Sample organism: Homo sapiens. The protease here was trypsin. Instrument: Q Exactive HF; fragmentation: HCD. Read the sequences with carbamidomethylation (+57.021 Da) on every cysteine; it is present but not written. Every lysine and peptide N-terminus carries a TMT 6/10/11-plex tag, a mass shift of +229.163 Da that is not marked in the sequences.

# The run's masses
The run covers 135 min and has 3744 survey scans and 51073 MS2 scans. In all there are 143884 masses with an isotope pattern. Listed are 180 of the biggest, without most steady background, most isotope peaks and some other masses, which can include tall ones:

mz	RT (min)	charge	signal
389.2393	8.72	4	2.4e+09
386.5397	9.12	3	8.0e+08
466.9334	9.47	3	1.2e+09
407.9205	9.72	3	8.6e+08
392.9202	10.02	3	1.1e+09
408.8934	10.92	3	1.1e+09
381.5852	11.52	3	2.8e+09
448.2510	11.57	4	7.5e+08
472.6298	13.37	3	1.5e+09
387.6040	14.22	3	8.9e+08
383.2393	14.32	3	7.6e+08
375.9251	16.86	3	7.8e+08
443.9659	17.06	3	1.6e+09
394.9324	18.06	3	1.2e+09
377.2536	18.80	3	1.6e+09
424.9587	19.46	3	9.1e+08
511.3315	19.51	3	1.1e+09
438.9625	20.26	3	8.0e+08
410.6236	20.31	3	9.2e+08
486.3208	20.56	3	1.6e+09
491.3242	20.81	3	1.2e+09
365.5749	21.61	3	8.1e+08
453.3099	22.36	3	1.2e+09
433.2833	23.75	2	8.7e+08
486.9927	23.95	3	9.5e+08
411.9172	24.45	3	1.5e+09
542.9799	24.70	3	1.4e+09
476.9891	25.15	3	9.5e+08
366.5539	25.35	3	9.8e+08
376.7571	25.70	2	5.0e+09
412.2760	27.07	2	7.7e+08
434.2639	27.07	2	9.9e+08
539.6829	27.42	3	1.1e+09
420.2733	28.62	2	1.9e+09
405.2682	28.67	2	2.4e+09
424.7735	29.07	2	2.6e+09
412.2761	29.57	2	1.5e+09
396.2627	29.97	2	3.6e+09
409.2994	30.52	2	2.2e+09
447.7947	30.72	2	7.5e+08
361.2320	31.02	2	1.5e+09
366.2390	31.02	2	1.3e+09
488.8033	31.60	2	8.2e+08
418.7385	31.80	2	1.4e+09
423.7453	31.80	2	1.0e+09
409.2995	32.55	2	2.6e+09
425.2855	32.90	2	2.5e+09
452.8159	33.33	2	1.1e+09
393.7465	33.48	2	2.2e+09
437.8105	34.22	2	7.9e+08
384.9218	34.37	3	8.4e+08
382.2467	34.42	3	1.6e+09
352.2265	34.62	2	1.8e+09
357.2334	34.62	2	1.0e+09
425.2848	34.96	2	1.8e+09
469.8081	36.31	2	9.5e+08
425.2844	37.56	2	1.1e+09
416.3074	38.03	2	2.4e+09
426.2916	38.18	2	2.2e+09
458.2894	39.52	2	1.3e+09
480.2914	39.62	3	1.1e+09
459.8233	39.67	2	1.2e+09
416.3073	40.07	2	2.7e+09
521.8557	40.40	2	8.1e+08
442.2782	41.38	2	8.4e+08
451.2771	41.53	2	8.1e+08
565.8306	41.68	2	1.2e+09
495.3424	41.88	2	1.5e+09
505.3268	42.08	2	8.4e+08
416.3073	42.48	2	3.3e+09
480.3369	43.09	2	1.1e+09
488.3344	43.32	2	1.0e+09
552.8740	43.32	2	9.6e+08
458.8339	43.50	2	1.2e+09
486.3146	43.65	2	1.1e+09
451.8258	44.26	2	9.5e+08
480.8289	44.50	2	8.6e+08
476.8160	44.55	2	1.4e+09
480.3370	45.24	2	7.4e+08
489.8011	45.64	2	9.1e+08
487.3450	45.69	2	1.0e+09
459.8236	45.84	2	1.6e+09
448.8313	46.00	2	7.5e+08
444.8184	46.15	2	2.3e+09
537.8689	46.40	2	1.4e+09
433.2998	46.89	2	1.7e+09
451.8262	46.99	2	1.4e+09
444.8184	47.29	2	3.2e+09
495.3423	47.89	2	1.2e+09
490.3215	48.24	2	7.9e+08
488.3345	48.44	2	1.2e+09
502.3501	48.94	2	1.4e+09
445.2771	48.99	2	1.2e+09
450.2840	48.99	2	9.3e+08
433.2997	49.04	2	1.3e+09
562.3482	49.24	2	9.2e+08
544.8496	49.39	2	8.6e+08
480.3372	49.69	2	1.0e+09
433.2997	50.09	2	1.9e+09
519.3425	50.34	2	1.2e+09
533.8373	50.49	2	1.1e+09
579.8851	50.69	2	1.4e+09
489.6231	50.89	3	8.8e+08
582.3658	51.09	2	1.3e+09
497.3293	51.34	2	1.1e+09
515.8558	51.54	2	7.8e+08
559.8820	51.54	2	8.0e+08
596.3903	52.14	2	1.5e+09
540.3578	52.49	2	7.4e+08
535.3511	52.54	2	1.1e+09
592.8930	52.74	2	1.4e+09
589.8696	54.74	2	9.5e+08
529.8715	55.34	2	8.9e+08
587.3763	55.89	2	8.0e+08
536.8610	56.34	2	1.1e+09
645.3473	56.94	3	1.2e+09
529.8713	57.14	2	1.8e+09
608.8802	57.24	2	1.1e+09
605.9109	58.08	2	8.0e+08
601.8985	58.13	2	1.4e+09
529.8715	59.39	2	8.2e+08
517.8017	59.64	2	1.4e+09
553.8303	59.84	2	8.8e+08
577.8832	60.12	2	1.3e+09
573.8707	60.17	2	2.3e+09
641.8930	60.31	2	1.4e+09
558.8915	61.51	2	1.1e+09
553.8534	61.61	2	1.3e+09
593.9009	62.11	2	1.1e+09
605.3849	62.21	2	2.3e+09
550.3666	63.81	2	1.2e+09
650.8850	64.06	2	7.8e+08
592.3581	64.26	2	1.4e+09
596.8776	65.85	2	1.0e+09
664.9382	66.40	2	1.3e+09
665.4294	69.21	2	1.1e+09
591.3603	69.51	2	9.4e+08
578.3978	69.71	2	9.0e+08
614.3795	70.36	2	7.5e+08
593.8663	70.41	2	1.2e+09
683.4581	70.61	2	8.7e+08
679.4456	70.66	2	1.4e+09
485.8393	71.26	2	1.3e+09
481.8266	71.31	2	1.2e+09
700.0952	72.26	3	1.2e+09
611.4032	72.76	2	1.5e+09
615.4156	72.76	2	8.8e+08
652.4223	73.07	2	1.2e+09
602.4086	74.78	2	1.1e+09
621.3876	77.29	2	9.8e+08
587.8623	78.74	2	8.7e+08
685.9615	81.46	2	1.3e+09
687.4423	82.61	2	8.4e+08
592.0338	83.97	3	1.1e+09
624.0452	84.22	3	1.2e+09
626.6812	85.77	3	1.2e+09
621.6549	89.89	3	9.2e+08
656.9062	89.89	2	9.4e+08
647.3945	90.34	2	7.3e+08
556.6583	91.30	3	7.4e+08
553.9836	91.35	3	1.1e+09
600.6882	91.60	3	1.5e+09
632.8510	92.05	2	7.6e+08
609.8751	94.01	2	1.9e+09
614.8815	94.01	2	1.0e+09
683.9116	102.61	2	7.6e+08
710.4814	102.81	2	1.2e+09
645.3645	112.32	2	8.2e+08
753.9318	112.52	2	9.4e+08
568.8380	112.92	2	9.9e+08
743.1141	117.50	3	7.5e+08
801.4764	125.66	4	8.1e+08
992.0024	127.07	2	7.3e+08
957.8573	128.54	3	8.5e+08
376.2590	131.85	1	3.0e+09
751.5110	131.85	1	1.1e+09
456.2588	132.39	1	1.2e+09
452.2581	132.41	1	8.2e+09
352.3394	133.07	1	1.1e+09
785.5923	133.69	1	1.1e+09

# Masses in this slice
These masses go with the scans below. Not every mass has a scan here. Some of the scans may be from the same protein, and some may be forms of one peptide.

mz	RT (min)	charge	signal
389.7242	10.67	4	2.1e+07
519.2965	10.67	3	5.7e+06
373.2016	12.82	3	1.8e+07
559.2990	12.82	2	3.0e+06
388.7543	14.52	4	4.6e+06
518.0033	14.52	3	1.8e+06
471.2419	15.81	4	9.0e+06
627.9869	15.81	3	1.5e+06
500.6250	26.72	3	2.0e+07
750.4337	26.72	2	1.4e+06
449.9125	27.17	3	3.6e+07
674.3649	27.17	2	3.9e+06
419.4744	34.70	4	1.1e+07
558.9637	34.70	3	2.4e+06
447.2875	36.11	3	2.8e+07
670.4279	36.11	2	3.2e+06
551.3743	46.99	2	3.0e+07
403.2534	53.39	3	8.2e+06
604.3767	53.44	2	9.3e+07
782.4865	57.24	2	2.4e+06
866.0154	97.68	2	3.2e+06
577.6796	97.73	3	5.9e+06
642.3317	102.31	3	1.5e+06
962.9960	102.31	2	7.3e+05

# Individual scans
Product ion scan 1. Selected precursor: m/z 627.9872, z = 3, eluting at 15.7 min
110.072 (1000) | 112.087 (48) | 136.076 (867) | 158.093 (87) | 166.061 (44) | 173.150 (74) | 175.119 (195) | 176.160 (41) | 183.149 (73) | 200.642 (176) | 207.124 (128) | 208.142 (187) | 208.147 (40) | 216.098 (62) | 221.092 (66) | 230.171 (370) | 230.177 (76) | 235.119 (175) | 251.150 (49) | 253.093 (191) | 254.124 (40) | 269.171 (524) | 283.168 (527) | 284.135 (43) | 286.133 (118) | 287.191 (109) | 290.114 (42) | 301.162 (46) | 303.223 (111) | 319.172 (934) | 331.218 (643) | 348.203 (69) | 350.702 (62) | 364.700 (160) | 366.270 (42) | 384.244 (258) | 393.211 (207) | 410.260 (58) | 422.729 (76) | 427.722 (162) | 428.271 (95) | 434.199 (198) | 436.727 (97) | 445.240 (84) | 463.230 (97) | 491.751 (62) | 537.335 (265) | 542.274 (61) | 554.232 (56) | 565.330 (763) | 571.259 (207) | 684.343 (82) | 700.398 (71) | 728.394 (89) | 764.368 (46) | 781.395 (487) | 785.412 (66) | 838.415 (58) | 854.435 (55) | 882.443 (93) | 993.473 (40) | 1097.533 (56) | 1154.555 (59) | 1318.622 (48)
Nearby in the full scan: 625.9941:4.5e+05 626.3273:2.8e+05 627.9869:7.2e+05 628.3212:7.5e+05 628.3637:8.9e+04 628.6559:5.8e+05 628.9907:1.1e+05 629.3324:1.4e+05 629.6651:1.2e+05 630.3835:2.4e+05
Peptide candidates:
* TPHYGSQTPLHDGSR: 99%
Source protein: Transcription elongation factor SPT5 (SUPT5H, O00267)
Marked peaks:
110.07  H immonium
112.09  R-NH3 immonium
136.08  Y immonium
158.09  y1-NH3
175.12  y1
207.12  PH-CO internal
216.10  SQ internal
221.09  YG internal
230.17  intact tag
235.12  PH internal
251.15  LH internal
253.09  HD internal
283.17  b3++
286.13  y5++
301.16  y3-H2O
303.22  a1
319.17  y3
331.22  b1
348.20  PLH internal
364.70  b4++
393.21  b5++
410.26  b2-H2O
427.72  b6-H2O++
428.27  b2
434.20  y4
436.73  b6++
463.23  PLHD internal
491.75  b7-H2O++
537.34  a3
542.27  b8-H2O++
554.23  y5-NH3
565.33  b3
571.26  y5
684.34  y6
700.40  a4
728.39  b4
764.37  y7-NH3
781.40  y7
785.41  b5
882.44  y8
993.47  y9-NH3
1097.53  y10
1154.56  y11

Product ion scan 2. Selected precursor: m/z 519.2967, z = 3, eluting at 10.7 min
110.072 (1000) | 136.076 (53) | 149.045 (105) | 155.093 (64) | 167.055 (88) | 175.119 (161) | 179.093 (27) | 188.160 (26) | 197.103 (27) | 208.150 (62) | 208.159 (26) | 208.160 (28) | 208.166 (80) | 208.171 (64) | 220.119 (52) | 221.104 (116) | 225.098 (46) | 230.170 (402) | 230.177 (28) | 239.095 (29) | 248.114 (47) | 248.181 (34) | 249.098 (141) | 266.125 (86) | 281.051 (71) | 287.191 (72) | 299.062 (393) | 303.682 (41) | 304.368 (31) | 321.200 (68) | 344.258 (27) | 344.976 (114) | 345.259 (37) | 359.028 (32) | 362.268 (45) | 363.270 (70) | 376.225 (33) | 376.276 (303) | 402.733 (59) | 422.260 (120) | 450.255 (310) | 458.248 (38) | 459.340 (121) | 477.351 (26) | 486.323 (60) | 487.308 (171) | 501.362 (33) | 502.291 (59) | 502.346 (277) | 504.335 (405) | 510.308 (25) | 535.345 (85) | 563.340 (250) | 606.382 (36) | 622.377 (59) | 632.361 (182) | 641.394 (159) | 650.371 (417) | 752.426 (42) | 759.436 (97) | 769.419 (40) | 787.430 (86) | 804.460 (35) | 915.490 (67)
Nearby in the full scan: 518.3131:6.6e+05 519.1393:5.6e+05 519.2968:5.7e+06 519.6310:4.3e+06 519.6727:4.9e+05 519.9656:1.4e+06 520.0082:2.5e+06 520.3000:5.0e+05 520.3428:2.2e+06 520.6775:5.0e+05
Peptide candidates:
* GYISHQHQK: 99%
Source protein: PCI domain-containing protein 2 (PCID2, Q5JVF3)
Marked peaks:
110.07  H immonium
136.08  Y immonium
197.10  SH-CO internal
225.10  SH internal
230.17  intact tag
266.13  HQ internal
287.19  b1
321.20  y3++
376.28  y1
422.26  a2
450.26  b2
458.25  b6++
486.32  y2-H2O
487.31  y2-NH3
504.34  y2
535.35  a3
563.34  b3
622.38  a4
632.36  b4-H2O
641.39  y3
650.37  b4
752.43  y4-NH3
759.44  a5
769.42  b5-H2O
787.43  b5
915.49  b6

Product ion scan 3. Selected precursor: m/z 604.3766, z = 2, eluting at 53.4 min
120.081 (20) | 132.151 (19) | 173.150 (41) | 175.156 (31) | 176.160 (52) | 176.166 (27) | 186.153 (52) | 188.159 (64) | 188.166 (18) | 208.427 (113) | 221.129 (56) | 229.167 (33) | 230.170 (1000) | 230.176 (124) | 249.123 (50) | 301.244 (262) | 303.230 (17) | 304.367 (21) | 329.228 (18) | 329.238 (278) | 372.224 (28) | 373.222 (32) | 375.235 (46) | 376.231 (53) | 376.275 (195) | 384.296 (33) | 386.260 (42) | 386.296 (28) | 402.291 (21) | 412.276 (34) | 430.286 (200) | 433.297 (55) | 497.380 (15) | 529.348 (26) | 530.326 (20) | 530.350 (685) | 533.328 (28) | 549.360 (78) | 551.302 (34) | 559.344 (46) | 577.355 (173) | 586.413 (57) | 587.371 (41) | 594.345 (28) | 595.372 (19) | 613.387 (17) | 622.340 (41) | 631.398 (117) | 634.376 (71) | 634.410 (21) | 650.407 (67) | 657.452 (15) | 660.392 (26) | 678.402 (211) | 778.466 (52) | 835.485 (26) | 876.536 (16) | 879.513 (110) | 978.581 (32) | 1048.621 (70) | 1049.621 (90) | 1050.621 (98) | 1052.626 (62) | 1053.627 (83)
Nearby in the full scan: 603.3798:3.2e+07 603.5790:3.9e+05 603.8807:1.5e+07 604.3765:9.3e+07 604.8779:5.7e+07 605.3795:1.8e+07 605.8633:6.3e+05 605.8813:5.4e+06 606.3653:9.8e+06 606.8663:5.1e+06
Peptide candidates:
* VTFTPGK: 99%
Source protein: Mitochondrial inner membrane m-AAA protease component AFG3L2 (AFG3L2, Q9Y4W6)
Marked peaks:
120.08  F immonium
221.13  TF-CO internal
230.17  intact tag
249.12  TF internal
301.24  a1
329.24  b1
376.28  y1
402.29  a2
412.28  b2-H2O
430.29  b2
433.30  y2
530.35  y3
549.36  a3
559.34  b3-H2O
577.36  b3
595.37  precursor-H2O++
613.39  y4-H2O
631.40  y4
650.41  a4
660.39  b4-H2O
678.40  b4
778.47  y5
879.51  y6

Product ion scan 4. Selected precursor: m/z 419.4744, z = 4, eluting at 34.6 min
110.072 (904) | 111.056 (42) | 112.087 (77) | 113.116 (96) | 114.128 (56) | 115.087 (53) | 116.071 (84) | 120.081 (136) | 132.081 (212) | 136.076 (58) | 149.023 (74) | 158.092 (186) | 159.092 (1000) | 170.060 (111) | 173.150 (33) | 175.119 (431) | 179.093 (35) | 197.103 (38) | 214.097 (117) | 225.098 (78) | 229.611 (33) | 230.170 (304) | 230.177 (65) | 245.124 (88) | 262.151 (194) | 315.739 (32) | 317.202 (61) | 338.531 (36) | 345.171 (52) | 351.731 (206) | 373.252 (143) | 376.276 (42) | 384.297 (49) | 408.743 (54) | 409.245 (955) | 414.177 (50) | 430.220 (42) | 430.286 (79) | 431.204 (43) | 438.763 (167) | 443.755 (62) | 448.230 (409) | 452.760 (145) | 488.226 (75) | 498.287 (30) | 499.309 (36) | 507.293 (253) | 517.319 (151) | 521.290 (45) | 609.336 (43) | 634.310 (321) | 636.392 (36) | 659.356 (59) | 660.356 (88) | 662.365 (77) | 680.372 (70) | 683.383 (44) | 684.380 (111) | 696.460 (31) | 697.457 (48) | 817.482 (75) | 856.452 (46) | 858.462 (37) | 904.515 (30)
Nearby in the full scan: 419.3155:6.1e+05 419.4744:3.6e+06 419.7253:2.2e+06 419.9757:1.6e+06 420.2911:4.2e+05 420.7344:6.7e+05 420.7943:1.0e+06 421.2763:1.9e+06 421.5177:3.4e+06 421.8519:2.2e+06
Peptide candidates:
* KDDSHWWSR: 99%
Source protein: Mitochondrial inner membrane m-AAA protease component AFG3L2 (AFG3L2, Q9Y4W6)
Marked peaks:
110.07  H immonium
112.09  R-NH3 immonium
158.09  y1-NH3
159.09  W immonium
175.12  y1
197.10  SH-CO internal
225.10  SH internal
230.17  intact tag
245.12  y2-NH3
262.15  y2
351.73  b2++
409.25  b3++
430.22  y3-H2O
431.20  y3-NH3
443.76  b4-H2O++
448.23  y3
452.76  b4++
521.29  b5++
634.31  y4
817.48  b3
904.52  b4

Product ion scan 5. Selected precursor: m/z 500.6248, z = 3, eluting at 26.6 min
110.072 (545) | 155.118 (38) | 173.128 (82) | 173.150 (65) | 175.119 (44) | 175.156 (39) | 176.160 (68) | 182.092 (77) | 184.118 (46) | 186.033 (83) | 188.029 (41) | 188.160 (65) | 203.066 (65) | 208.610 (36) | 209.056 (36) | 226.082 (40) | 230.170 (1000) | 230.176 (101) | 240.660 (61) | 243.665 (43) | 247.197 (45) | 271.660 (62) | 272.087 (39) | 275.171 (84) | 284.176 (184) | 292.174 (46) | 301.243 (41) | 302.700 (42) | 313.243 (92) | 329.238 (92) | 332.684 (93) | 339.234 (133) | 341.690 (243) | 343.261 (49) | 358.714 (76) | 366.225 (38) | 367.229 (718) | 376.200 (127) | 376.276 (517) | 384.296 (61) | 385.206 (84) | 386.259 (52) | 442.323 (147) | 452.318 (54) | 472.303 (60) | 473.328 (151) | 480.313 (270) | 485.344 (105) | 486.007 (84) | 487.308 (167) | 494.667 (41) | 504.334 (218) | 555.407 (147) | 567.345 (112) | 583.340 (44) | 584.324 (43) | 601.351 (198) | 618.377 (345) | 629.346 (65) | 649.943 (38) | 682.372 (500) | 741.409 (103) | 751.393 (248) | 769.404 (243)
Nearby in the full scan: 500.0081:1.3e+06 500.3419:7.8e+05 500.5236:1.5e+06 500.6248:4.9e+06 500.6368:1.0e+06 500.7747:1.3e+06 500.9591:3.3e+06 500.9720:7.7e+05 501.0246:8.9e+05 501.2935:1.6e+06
Peptide candidates:
* HLSDSINQK: 99%
Source protein: Mitochondrial inner membrane m-AAA protease component AFG3L2 (AFG3L2, Q9Y4W6)
Marked peaks:
110.07  H immonium
184.12  b1++
203.07  SD internal
230.17  intact tag
240.66  b2++
275.17  b3-H2O++
284.18  b3++
332.68  b4-H2O++
339.23  a1
341.69  b4++
367.23  b1
376.20  b5-H2O++
376.28  y1
385.21  b5++
452.32  a2
480.31  b2
487.31  y2-NH3
504.33  y2
567.35  b3
601.35  y3-NH3
618.38  y3
682.37  b4
741.41  a5
751.39  b5-H2O
769.40  b5

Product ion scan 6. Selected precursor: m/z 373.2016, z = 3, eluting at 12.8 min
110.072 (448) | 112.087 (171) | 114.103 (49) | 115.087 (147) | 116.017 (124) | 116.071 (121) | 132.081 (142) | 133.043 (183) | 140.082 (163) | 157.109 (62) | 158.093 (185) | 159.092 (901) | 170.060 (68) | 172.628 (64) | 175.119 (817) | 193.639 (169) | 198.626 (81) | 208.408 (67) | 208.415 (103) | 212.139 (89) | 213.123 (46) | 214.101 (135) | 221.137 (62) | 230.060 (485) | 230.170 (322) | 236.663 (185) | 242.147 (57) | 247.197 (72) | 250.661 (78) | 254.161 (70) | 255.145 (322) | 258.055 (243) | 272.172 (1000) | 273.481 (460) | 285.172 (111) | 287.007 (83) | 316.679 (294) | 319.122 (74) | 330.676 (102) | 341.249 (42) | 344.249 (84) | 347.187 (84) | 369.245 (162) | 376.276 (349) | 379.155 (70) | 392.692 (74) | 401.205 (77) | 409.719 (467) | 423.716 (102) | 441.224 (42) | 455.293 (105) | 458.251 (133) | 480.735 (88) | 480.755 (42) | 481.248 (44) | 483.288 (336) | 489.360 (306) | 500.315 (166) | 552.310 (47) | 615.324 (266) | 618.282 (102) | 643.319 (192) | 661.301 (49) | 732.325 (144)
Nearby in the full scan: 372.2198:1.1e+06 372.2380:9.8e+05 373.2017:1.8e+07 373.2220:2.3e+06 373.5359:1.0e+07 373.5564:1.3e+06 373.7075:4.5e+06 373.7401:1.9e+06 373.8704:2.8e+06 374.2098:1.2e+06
Peptide candidates:
* RGGCWPR: 98%
Source protein: Mitochondrial inner membrane m-AAA protease component AFG3L2 (AFG3L2, Q9Y4W6)
Marked peaks:
112.09  R-NH3 immonium
133.04  C(cam) immonium
157.11  y1-H2O
158.09  y1-NH3
159.09  W immonium
175.12  y1
193.64  b1++
230.17  intact tag
242.15  b3-NH3++
250.66  b3++
254.16  y2-H2O
255.15  y2-NH3
272.17  y2
330.68  b4++
423.72  b5++
441.22  y3-NH3
458.25  y3
483.29  b3-NH3
500.32  b3
618.28  y4
643.32  b4-NH3
732.33  y6

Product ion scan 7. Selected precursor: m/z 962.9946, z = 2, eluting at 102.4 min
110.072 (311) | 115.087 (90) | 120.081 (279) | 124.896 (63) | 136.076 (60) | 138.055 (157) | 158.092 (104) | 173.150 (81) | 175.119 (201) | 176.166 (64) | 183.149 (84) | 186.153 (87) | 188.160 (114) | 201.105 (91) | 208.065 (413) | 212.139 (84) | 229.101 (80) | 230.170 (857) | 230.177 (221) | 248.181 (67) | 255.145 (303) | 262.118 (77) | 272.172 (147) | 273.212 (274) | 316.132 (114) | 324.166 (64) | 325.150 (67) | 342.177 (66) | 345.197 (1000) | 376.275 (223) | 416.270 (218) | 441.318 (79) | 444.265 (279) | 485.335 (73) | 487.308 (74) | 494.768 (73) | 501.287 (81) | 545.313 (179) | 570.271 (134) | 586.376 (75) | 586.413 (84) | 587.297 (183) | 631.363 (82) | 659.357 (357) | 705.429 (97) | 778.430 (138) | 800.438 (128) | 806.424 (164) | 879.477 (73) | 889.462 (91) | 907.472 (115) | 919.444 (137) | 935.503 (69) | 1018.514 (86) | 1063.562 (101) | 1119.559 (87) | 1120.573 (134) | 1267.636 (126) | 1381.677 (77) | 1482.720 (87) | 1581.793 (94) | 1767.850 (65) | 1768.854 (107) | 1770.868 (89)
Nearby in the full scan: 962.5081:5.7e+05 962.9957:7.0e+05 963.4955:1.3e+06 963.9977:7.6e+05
Peptide candidates:
* DVTNFTVGGFAPMSPR: 99%
Source protein: Transcription elongation factor SPT5 (SUPT5H, O00267)
Marked peaks:
120.08  F immonium
158.09  y1-NH3
175.12  y1
201.11  PM-CO internal
229.10  PM internal
230.17  intact tag
255.15  y2-NH3
262.12  NF internal
272.17  y2
316.13  PMS internal
342.18  y3-NH3
345.20  b1
416.27  a2
444.27  b2
545.31  b3
570.27  y5-NH3
587.30  y5
631.36  a4
659.36  b4
778.43  a5
806.42  b5
879.48  a6
889.46  b6-H2O
907.47  b6
919.44  y9
1018.51  y10
1063.56  b8
1119.56  y11
1120.57  b9

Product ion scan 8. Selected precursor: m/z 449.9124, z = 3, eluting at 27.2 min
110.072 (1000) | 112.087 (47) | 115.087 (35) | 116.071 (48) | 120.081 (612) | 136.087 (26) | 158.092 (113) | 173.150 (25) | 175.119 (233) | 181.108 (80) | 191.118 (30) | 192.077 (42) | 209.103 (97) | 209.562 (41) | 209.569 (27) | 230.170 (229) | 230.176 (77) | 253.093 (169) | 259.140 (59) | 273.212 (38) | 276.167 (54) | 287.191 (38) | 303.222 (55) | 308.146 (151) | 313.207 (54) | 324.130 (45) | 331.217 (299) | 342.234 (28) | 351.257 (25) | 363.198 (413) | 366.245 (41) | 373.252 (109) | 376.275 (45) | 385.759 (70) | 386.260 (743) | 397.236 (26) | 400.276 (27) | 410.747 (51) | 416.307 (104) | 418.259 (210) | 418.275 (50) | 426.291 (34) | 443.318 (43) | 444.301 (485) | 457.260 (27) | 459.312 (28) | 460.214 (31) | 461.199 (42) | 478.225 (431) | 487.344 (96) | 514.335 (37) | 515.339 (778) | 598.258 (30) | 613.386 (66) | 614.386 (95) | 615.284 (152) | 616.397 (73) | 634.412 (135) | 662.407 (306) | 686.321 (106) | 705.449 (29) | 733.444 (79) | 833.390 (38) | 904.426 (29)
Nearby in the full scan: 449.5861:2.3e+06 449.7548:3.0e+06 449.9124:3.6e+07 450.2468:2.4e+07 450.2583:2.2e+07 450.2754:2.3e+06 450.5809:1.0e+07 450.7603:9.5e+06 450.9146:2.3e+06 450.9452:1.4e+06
Peptide candidates:
* TIAFAHDSTR: 99%
Source protein: Pumilio homolog 3 (PUM3, Q15397)
Marked peaks:
110.07  H immonium
112.09  R-NH3 immonium
120.08  F immonium
158.09  y1-NH3
175.12  y1
181.11  AH-CO internal
209.10  AH internal
230.17  intact tag
253.09  HD internal
259.14  y2-NH3
276.17  y2
303.22  a1
308.15  y5++
324.13  AHD internal
331.22  b1
363.20  y3
416.31  a2
426.29  b2-H2O
444.30  b2
460.21  y4-H2O
461.20  y4-NH3
478.23  y4
487.34  a3
515.34  b3
598.26  y5-NH3
615.28  y5
634.41  a4
662.41  b4
686.32  y6
705.45  a5
733.44  b5
833.39  y7
904.43  y8

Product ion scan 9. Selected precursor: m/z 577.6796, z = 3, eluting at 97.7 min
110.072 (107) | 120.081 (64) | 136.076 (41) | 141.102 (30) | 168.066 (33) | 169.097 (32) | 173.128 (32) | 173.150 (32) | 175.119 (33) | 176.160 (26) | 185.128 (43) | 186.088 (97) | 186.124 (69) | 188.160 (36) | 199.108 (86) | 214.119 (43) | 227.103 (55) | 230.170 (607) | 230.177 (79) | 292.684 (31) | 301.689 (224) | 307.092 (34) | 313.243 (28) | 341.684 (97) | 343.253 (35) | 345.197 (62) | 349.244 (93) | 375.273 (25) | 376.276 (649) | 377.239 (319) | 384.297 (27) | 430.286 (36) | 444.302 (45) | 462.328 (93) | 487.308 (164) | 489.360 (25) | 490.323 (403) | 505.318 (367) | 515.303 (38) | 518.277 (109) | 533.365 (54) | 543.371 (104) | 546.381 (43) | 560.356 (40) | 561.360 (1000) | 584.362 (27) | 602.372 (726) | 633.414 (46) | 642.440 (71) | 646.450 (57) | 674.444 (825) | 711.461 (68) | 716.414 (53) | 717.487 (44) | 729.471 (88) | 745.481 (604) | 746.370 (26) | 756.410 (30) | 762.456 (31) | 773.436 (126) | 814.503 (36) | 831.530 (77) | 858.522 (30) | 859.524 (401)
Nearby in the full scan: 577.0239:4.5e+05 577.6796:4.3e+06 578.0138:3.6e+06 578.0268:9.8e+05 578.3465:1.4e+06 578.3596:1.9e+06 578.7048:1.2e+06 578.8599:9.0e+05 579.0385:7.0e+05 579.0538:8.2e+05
Peptide candidates:
* FIALANVGNPEK: 99%
Source protein: CWF19-like protein 1 (CWF19L1, Q69YN2)
Marked peaks:
120.08  F immonium
185.13  IA internal
186.09  AN internal
186.12  NV-CO internal
199.11  PE-CO internal
214.12  NV internal
227.10  PE internal
230.17  intact tag
292.68  y3-H2O++
301.69  y3++
349.24  a1
376.28  y1
377.24  b1
462.33  a2
487.31  y2-H2O
490.32  b2
505.32  y2
533.37  a3
561.36  b3
584.36  y3-H2O
602.37  y3
646.45  a4
674.44  b4
716.41  y4
717.49  a5
745.48  b5
756.41  y5-NH3
773.44  y5
831.53  a6
859.52  b6

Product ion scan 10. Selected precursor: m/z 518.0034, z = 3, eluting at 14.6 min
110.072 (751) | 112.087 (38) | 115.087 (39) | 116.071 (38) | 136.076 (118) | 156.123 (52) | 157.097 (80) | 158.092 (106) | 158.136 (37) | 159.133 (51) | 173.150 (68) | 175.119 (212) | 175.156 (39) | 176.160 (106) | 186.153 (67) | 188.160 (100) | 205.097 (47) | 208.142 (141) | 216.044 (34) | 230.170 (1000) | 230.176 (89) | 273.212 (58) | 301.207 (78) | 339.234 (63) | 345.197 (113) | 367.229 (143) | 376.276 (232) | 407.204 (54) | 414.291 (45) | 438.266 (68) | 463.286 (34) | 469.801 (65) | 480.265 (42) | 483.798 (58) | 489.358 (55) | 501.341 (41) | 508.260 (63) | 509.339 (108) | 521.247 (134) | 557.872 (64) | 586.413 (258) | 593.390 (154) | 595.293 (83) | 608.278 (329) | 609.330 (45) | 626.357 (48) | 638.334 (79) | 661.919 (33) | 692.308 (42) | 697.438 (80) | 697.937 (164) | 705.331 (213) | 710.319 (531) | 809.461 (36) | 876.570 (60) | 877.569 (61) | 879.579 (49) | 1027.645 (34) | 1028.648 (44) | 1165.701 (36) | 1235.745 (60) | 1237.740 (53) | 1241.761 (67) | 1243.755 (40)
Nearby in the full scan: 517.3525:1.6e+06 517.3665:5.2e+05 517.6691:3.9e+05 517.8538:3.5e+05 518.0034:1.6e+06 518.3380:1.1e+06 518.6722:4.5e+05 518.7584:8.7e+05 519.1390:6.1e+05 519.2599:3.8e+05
Peptide candidates:
* HAGNKPIK: 99%
Source protein: Zinc finger protein 600 (ZNF600, Q6ZNG1) (or a close relative)
Marked peaks:
110.07  H immonium
230.17  intact tag
339.23  a1
367.23  b1
376.28  y1
438.27  b2
483.80  b5++
489.36  y2
557.87  y6++
586.41  y3
593.39  y7++
609.33  b4

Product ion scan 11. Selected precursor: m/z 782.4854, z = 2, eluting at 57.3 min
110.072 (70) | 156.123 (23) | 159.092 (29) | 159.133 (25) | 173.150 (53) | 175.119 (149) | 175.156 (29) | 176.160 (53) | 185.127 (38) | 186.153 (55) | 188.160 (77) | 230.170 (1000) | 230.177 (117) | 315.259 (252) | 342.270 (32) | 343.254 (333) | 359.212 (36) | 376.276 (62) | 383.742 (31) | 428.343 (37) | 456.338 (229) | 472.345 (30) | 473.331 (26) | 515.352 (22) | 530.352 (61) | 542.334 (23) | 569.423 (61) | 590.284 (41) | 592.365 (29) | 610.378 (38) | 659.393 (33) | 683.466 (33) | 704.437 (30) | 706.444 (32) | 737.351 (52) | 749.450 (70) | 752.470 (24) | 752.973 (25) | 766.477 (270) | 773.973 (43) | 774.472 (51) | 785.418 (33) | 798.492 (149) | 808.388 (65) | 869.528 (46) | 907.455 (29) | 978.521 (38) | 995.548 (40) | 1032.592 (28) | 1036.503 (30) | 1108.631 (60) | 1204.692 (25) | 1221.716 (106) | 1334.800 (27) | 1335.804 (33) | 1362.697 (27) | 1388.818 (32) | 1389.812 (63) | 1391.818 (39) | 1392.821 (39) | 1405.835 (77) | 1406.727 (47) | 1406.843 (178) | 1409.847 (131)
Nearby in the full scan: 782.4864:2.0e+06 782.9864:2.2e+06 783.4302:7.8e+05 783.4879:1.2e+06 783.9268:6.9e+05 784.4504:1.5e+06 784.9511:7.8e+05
Peptide candidates:
* ILINDAYKR: 99%
Source protein: Mitochondrial inner membrane m-AAA protease component AFG3L2 (AFG3L2, Q9Y4W6)
Marked peaks:
175.12  y1
230.17  intact tag
315.26  a1
343.25  b1
383.74  y4++
428.34  a2
456.34  b2
515.35  y2-NH3
569.42  b3
592.37  AYK internal
683.47  b4
749.45  y4-NH3
766.48  y4
773.97  precursor-NH3++
774.47  precursor-NH3++ M+1
798.49  b5
869.53  b6
978.52  y6-NH3
995.55  y6
1032.59  b7
1108.63  y7
1204.69  y8-NH3
1221.72  y8

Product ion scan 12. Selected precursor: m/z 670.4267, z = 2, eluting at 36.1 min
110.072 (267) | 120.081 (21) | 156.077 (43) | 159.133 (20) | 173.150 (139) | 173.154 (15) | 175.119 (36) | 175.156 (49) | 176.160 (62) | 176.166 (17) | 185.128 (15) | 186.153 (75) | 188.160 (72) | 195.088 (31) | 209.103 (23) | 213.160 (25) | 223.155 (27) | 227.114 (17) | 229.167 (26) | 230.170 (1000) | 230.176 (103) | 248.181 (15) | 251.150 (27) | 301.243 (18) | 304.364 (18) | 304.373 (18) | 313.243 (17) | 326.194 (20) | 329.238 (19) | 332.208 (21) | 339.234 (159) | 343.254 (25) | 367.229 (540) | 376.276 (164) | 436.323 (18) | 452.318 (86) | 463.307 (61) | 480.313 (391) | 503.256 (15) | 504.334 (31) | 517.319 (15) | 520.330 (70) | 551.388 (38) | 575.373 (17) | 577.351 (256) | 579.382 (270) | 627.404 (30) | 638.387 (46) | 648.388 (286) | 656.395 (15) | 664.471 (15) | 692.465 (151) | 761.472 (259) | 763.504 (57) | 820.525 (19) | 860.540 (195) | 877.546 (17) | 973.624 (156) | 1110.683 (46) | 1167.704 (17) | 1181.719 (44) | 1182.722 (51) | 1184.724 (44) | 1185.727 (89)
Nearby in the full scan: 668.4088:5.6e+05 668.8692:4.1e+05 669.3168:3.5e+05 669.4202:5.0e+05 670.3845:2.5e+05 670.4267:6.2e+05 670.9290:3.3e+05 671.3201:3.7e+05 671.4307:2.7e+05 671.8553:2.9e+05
Peptide candidates:
* HLVLAGGSK: 99%
Source protein: Transcription elongation factor SPT5 (SUPT5H, O00267)
Marked peaks:
110.07  H immonium
185.13  LA internal
213.16  LV internal
230.17  intact tag
339.23  a1
367.23  b1
376.28  y1
452.32  a2
463.31  y2
480.31  b2
520.33  y3
551.39  a3
577.35  y4
579.38  b3
648.39  y5
664.47  a4
692.47  b4
761.47  y6
763.50  b5
820.53  b6
860.54  y7
877.55  b7
973.62  y8

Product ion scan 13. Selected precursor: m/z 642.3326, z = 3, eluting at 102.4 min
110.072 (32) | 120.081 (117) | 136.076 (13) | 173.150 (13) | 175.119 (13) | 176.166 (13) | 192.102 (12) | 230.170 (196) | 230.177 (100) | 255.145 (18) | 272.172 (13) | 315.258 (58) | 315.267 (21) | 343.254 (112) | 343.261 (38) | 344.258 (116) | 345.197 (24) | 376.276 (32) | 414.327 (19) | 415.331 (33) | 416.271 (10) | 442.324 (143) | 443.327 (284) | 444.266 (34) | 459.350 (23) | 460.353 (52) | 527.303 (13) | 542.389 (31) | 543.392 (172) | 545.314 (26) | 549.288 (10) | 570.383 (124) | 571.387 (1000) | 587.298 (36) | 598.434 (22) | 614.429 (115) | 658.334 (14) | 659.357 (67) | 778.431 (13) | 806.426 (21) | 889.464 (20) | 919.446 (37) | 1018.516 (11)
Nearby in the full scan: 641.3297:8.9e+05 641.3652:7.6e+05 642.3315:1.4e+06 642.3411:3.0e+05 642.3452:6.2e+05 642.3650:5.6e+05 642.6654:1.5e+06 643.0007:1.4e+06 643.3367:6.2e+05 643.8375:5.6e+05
The same neutral mass as scan 7, at another charge and at about the same time. Shared peaks include that scan's b3, b4, b5, y1, y2, y5, y9 and y10.
Peptide candidates:
* DVTNFTVGGFAPMSPR: 90%
Source protein: Transcription elongation factor SPT5 (SUPT5H, O00267)
Marked peaks:
120.08  F immonium
175.12  y1
230.17  intact tag
255.15  y2-NH3
272.17  y2
345.20  b1
416.27  a2
444.27  b2
527.30  b3-H2O
545.31  b3
587.30  y5
658.33  y6
659.36  b4
778.43  a5
806.43  b5
889.46  b6-H2O
919.45  y9
1018.52  y10

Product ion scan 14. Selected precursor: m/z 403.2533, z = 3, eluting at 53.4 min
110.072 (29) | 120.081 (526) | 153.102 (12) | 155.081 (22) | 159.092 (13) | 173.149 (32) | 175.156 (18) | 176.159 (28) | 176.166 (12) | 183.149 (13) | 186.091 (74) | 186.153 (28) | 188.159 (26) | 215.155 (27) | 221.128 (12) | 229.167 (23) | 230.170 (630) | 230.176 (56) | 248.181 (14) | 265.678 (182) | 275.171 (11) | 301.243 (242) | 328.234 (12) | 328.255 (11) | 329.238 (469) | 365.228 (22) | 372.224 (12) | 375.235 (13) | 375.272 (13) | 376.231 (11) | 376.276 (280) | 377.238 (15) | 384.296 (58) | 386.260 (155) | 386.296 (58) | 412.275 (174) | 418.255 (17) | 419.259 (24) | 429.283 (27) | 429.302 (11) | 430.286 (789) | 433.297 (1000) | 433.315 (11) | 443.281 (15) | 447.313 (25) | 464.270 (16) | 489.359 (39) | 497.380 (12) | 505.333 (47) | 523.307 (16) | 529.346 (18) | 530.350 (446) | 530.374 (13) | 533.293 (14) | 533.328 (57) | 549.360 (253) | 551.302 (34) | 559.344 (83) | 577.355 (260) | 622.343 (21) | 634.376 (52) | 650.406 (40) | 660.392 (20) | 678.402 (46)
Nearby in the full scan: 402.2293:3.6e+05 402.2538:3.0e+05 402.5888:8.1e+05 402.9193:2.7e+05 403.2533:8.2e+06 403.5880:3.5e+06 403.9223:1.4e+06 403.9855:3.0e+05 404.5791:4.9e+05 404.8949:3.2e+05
The same neutral mass as scan 3, at another charge and at about the same time. Shared peaks include scan 3's b1, b2, b3, b4, y1, y2 and y3.
Peptide candidates:
* VTFTPGK: 99%
Source protein: Mitochondrial inner membrane m-AAA protease component AFG3L2 (AFG3L2, Q9Y4W6)
Marked peaks:
120.08  F immonium
155.08  PG internal
230.17  intact tag
265.68  y3++
301.24  a1
329.24  b1
376.28  y1
412.28  b2-H2O
430.29  b2
433.30  y2
530.35  y3
549.36  a3
559.34  b3-H2O
577.36  b3
650.41  a4
660.39  b4-H2O
678.40  b4

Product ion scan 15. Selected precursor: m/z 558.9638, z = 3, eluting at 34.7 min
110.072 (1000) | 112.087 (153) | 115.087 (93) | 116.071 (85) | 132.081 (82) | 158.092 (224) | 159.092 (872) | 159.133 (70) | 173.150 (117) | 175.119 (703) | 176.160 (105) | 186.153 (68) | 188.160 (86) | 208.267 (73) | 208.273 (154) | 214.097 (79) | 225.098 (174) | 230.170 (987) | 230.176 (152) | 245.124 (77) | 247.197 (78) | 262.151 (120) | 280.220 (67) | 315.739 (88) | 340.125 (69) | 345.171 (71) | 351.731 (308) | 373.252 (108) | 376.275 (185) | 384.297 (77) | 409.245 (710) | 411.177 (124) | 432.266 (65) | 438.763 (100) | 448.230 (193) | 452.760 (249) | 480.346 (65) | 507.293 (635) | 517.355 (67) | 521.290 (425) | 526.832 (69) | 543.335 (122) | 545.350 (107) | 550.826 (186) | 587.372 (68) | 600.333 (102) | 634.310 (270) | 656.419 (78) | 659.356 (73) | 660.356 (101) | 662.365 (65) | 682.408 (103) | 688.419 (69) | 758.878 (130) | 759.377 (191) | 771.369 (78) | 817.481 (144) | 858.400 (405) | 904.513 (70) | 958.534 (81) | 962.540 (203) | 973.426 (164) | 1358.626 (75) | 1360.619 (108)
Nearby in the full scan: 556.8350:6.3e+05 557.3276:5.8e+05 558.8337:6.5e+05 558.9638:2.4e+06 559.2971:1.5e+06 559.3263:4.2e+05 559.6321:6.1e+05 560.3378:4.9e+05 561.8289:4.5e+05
The same neutral mass as scan 4, in a different charge state and at about the same time. Recurring here: that scan's b3++, b4, b4++, b5++, y1, y2, y3 and y4.
Peptide candidates:
* KDDSHWWSR: 99%
Source protein: Mitochondrial inner membrane m-AAA protease component AFG3L2 (AFG3L2, Q9Y4W6)
Marked peaks:
110.07  H immonium
112.09  R-NH3 immonium
158.09  y1-NH3
159.09  W immonium
175.12  y1
225.10  SH internal
230.17  intact tag
245.12  y2-NH3
262.15  y2
340.13  DSH internal
351.73  b2++
409.25  b3++
411.18  SHW internal
448.23  y3
452.76  b4++
521.29  b5++
634.31  y4
771.37  y5
817.48  b3
858.40  y6
904.51  b4
973.43  y7

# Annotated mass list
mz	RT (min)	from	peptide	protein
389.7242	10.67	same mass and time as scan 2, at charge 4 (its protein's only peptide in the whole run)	GYISHQHQK	PCID2 (rests on one peptide)
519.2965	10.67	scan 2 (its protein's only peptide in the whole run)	GYISHQHQK	PCID2 (rests on one peptide)
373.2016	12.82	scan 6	RGGCWPR	AFG3L2
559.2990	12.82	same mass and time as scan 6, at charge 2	RGGCWPR	AFG3L2
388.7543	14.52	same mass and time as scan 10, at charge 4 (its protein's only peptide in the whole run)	HAGNKPIK	ZNF600 (or a close relative) (rests on one peptide)
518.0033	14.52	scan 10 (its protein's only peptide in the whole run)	HAGNKPIK	ZNF600 (or a close relative) (rests on one peptide)
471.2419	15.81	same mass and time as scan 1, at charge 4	TPHYGSQTPLHDGSR	SUPT5H
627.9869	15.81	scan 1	TPHYGSQTPLHDGSR	SUPT5H
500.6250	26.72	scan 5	HLSDSINQK	AFG3L2
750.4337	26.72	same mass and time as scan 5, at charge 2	HLSDSINQK	AFG3L2
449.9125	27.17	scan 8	TIAFAHDSTR	PUM3
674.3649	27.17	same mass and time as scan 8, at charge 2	TIAFAHDSTR	PUM3
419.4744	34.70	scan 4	KDDSHWWSR	AFG3L2
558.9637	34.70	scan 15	KDDSHWWSR	AFG3L2
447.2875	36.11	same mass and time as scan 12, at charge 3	HLVLAGGSK	SUPT5H
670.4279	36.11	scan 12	HLVLAGGSK	SUPT5H
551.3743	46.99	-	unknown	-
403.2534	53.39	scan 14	VTFTPGK	AFG3L2
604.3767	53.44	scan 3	VTFTPGK	AFG3L2
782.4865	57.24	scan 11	ILINDAYKR	AFG3L2
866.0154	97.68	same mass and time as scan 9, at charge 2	FIALANVGNPEK	CWF19L1
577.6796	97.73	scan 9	FIALANVGNPEK	CWF19L1
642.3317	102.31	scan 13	DVTNFTVGGFAPMSPR	SUPT5H
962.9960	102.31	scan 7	DVTNFTVGGFAPMSPR	SUPT5H

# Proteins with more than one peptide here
- Scans 1, 7, 12 and 13: 3 peptides of Transcription elongation factor SPT5 (SUPT5H, O00267). These scans cover residues 642-650, 653-668 and 799-813 of its 1087 residues.
- Scans 3, 4, 5, 6, 11, 14 and 15: 5 peptides of Mitochondrial inner membrane m-AAA protease component AFG3L2 (AFG3L2, Q9Y4W6). These scans cover residues 11-17, 122-130, 198-204, 535-543 and 703-711 of its 797 residues.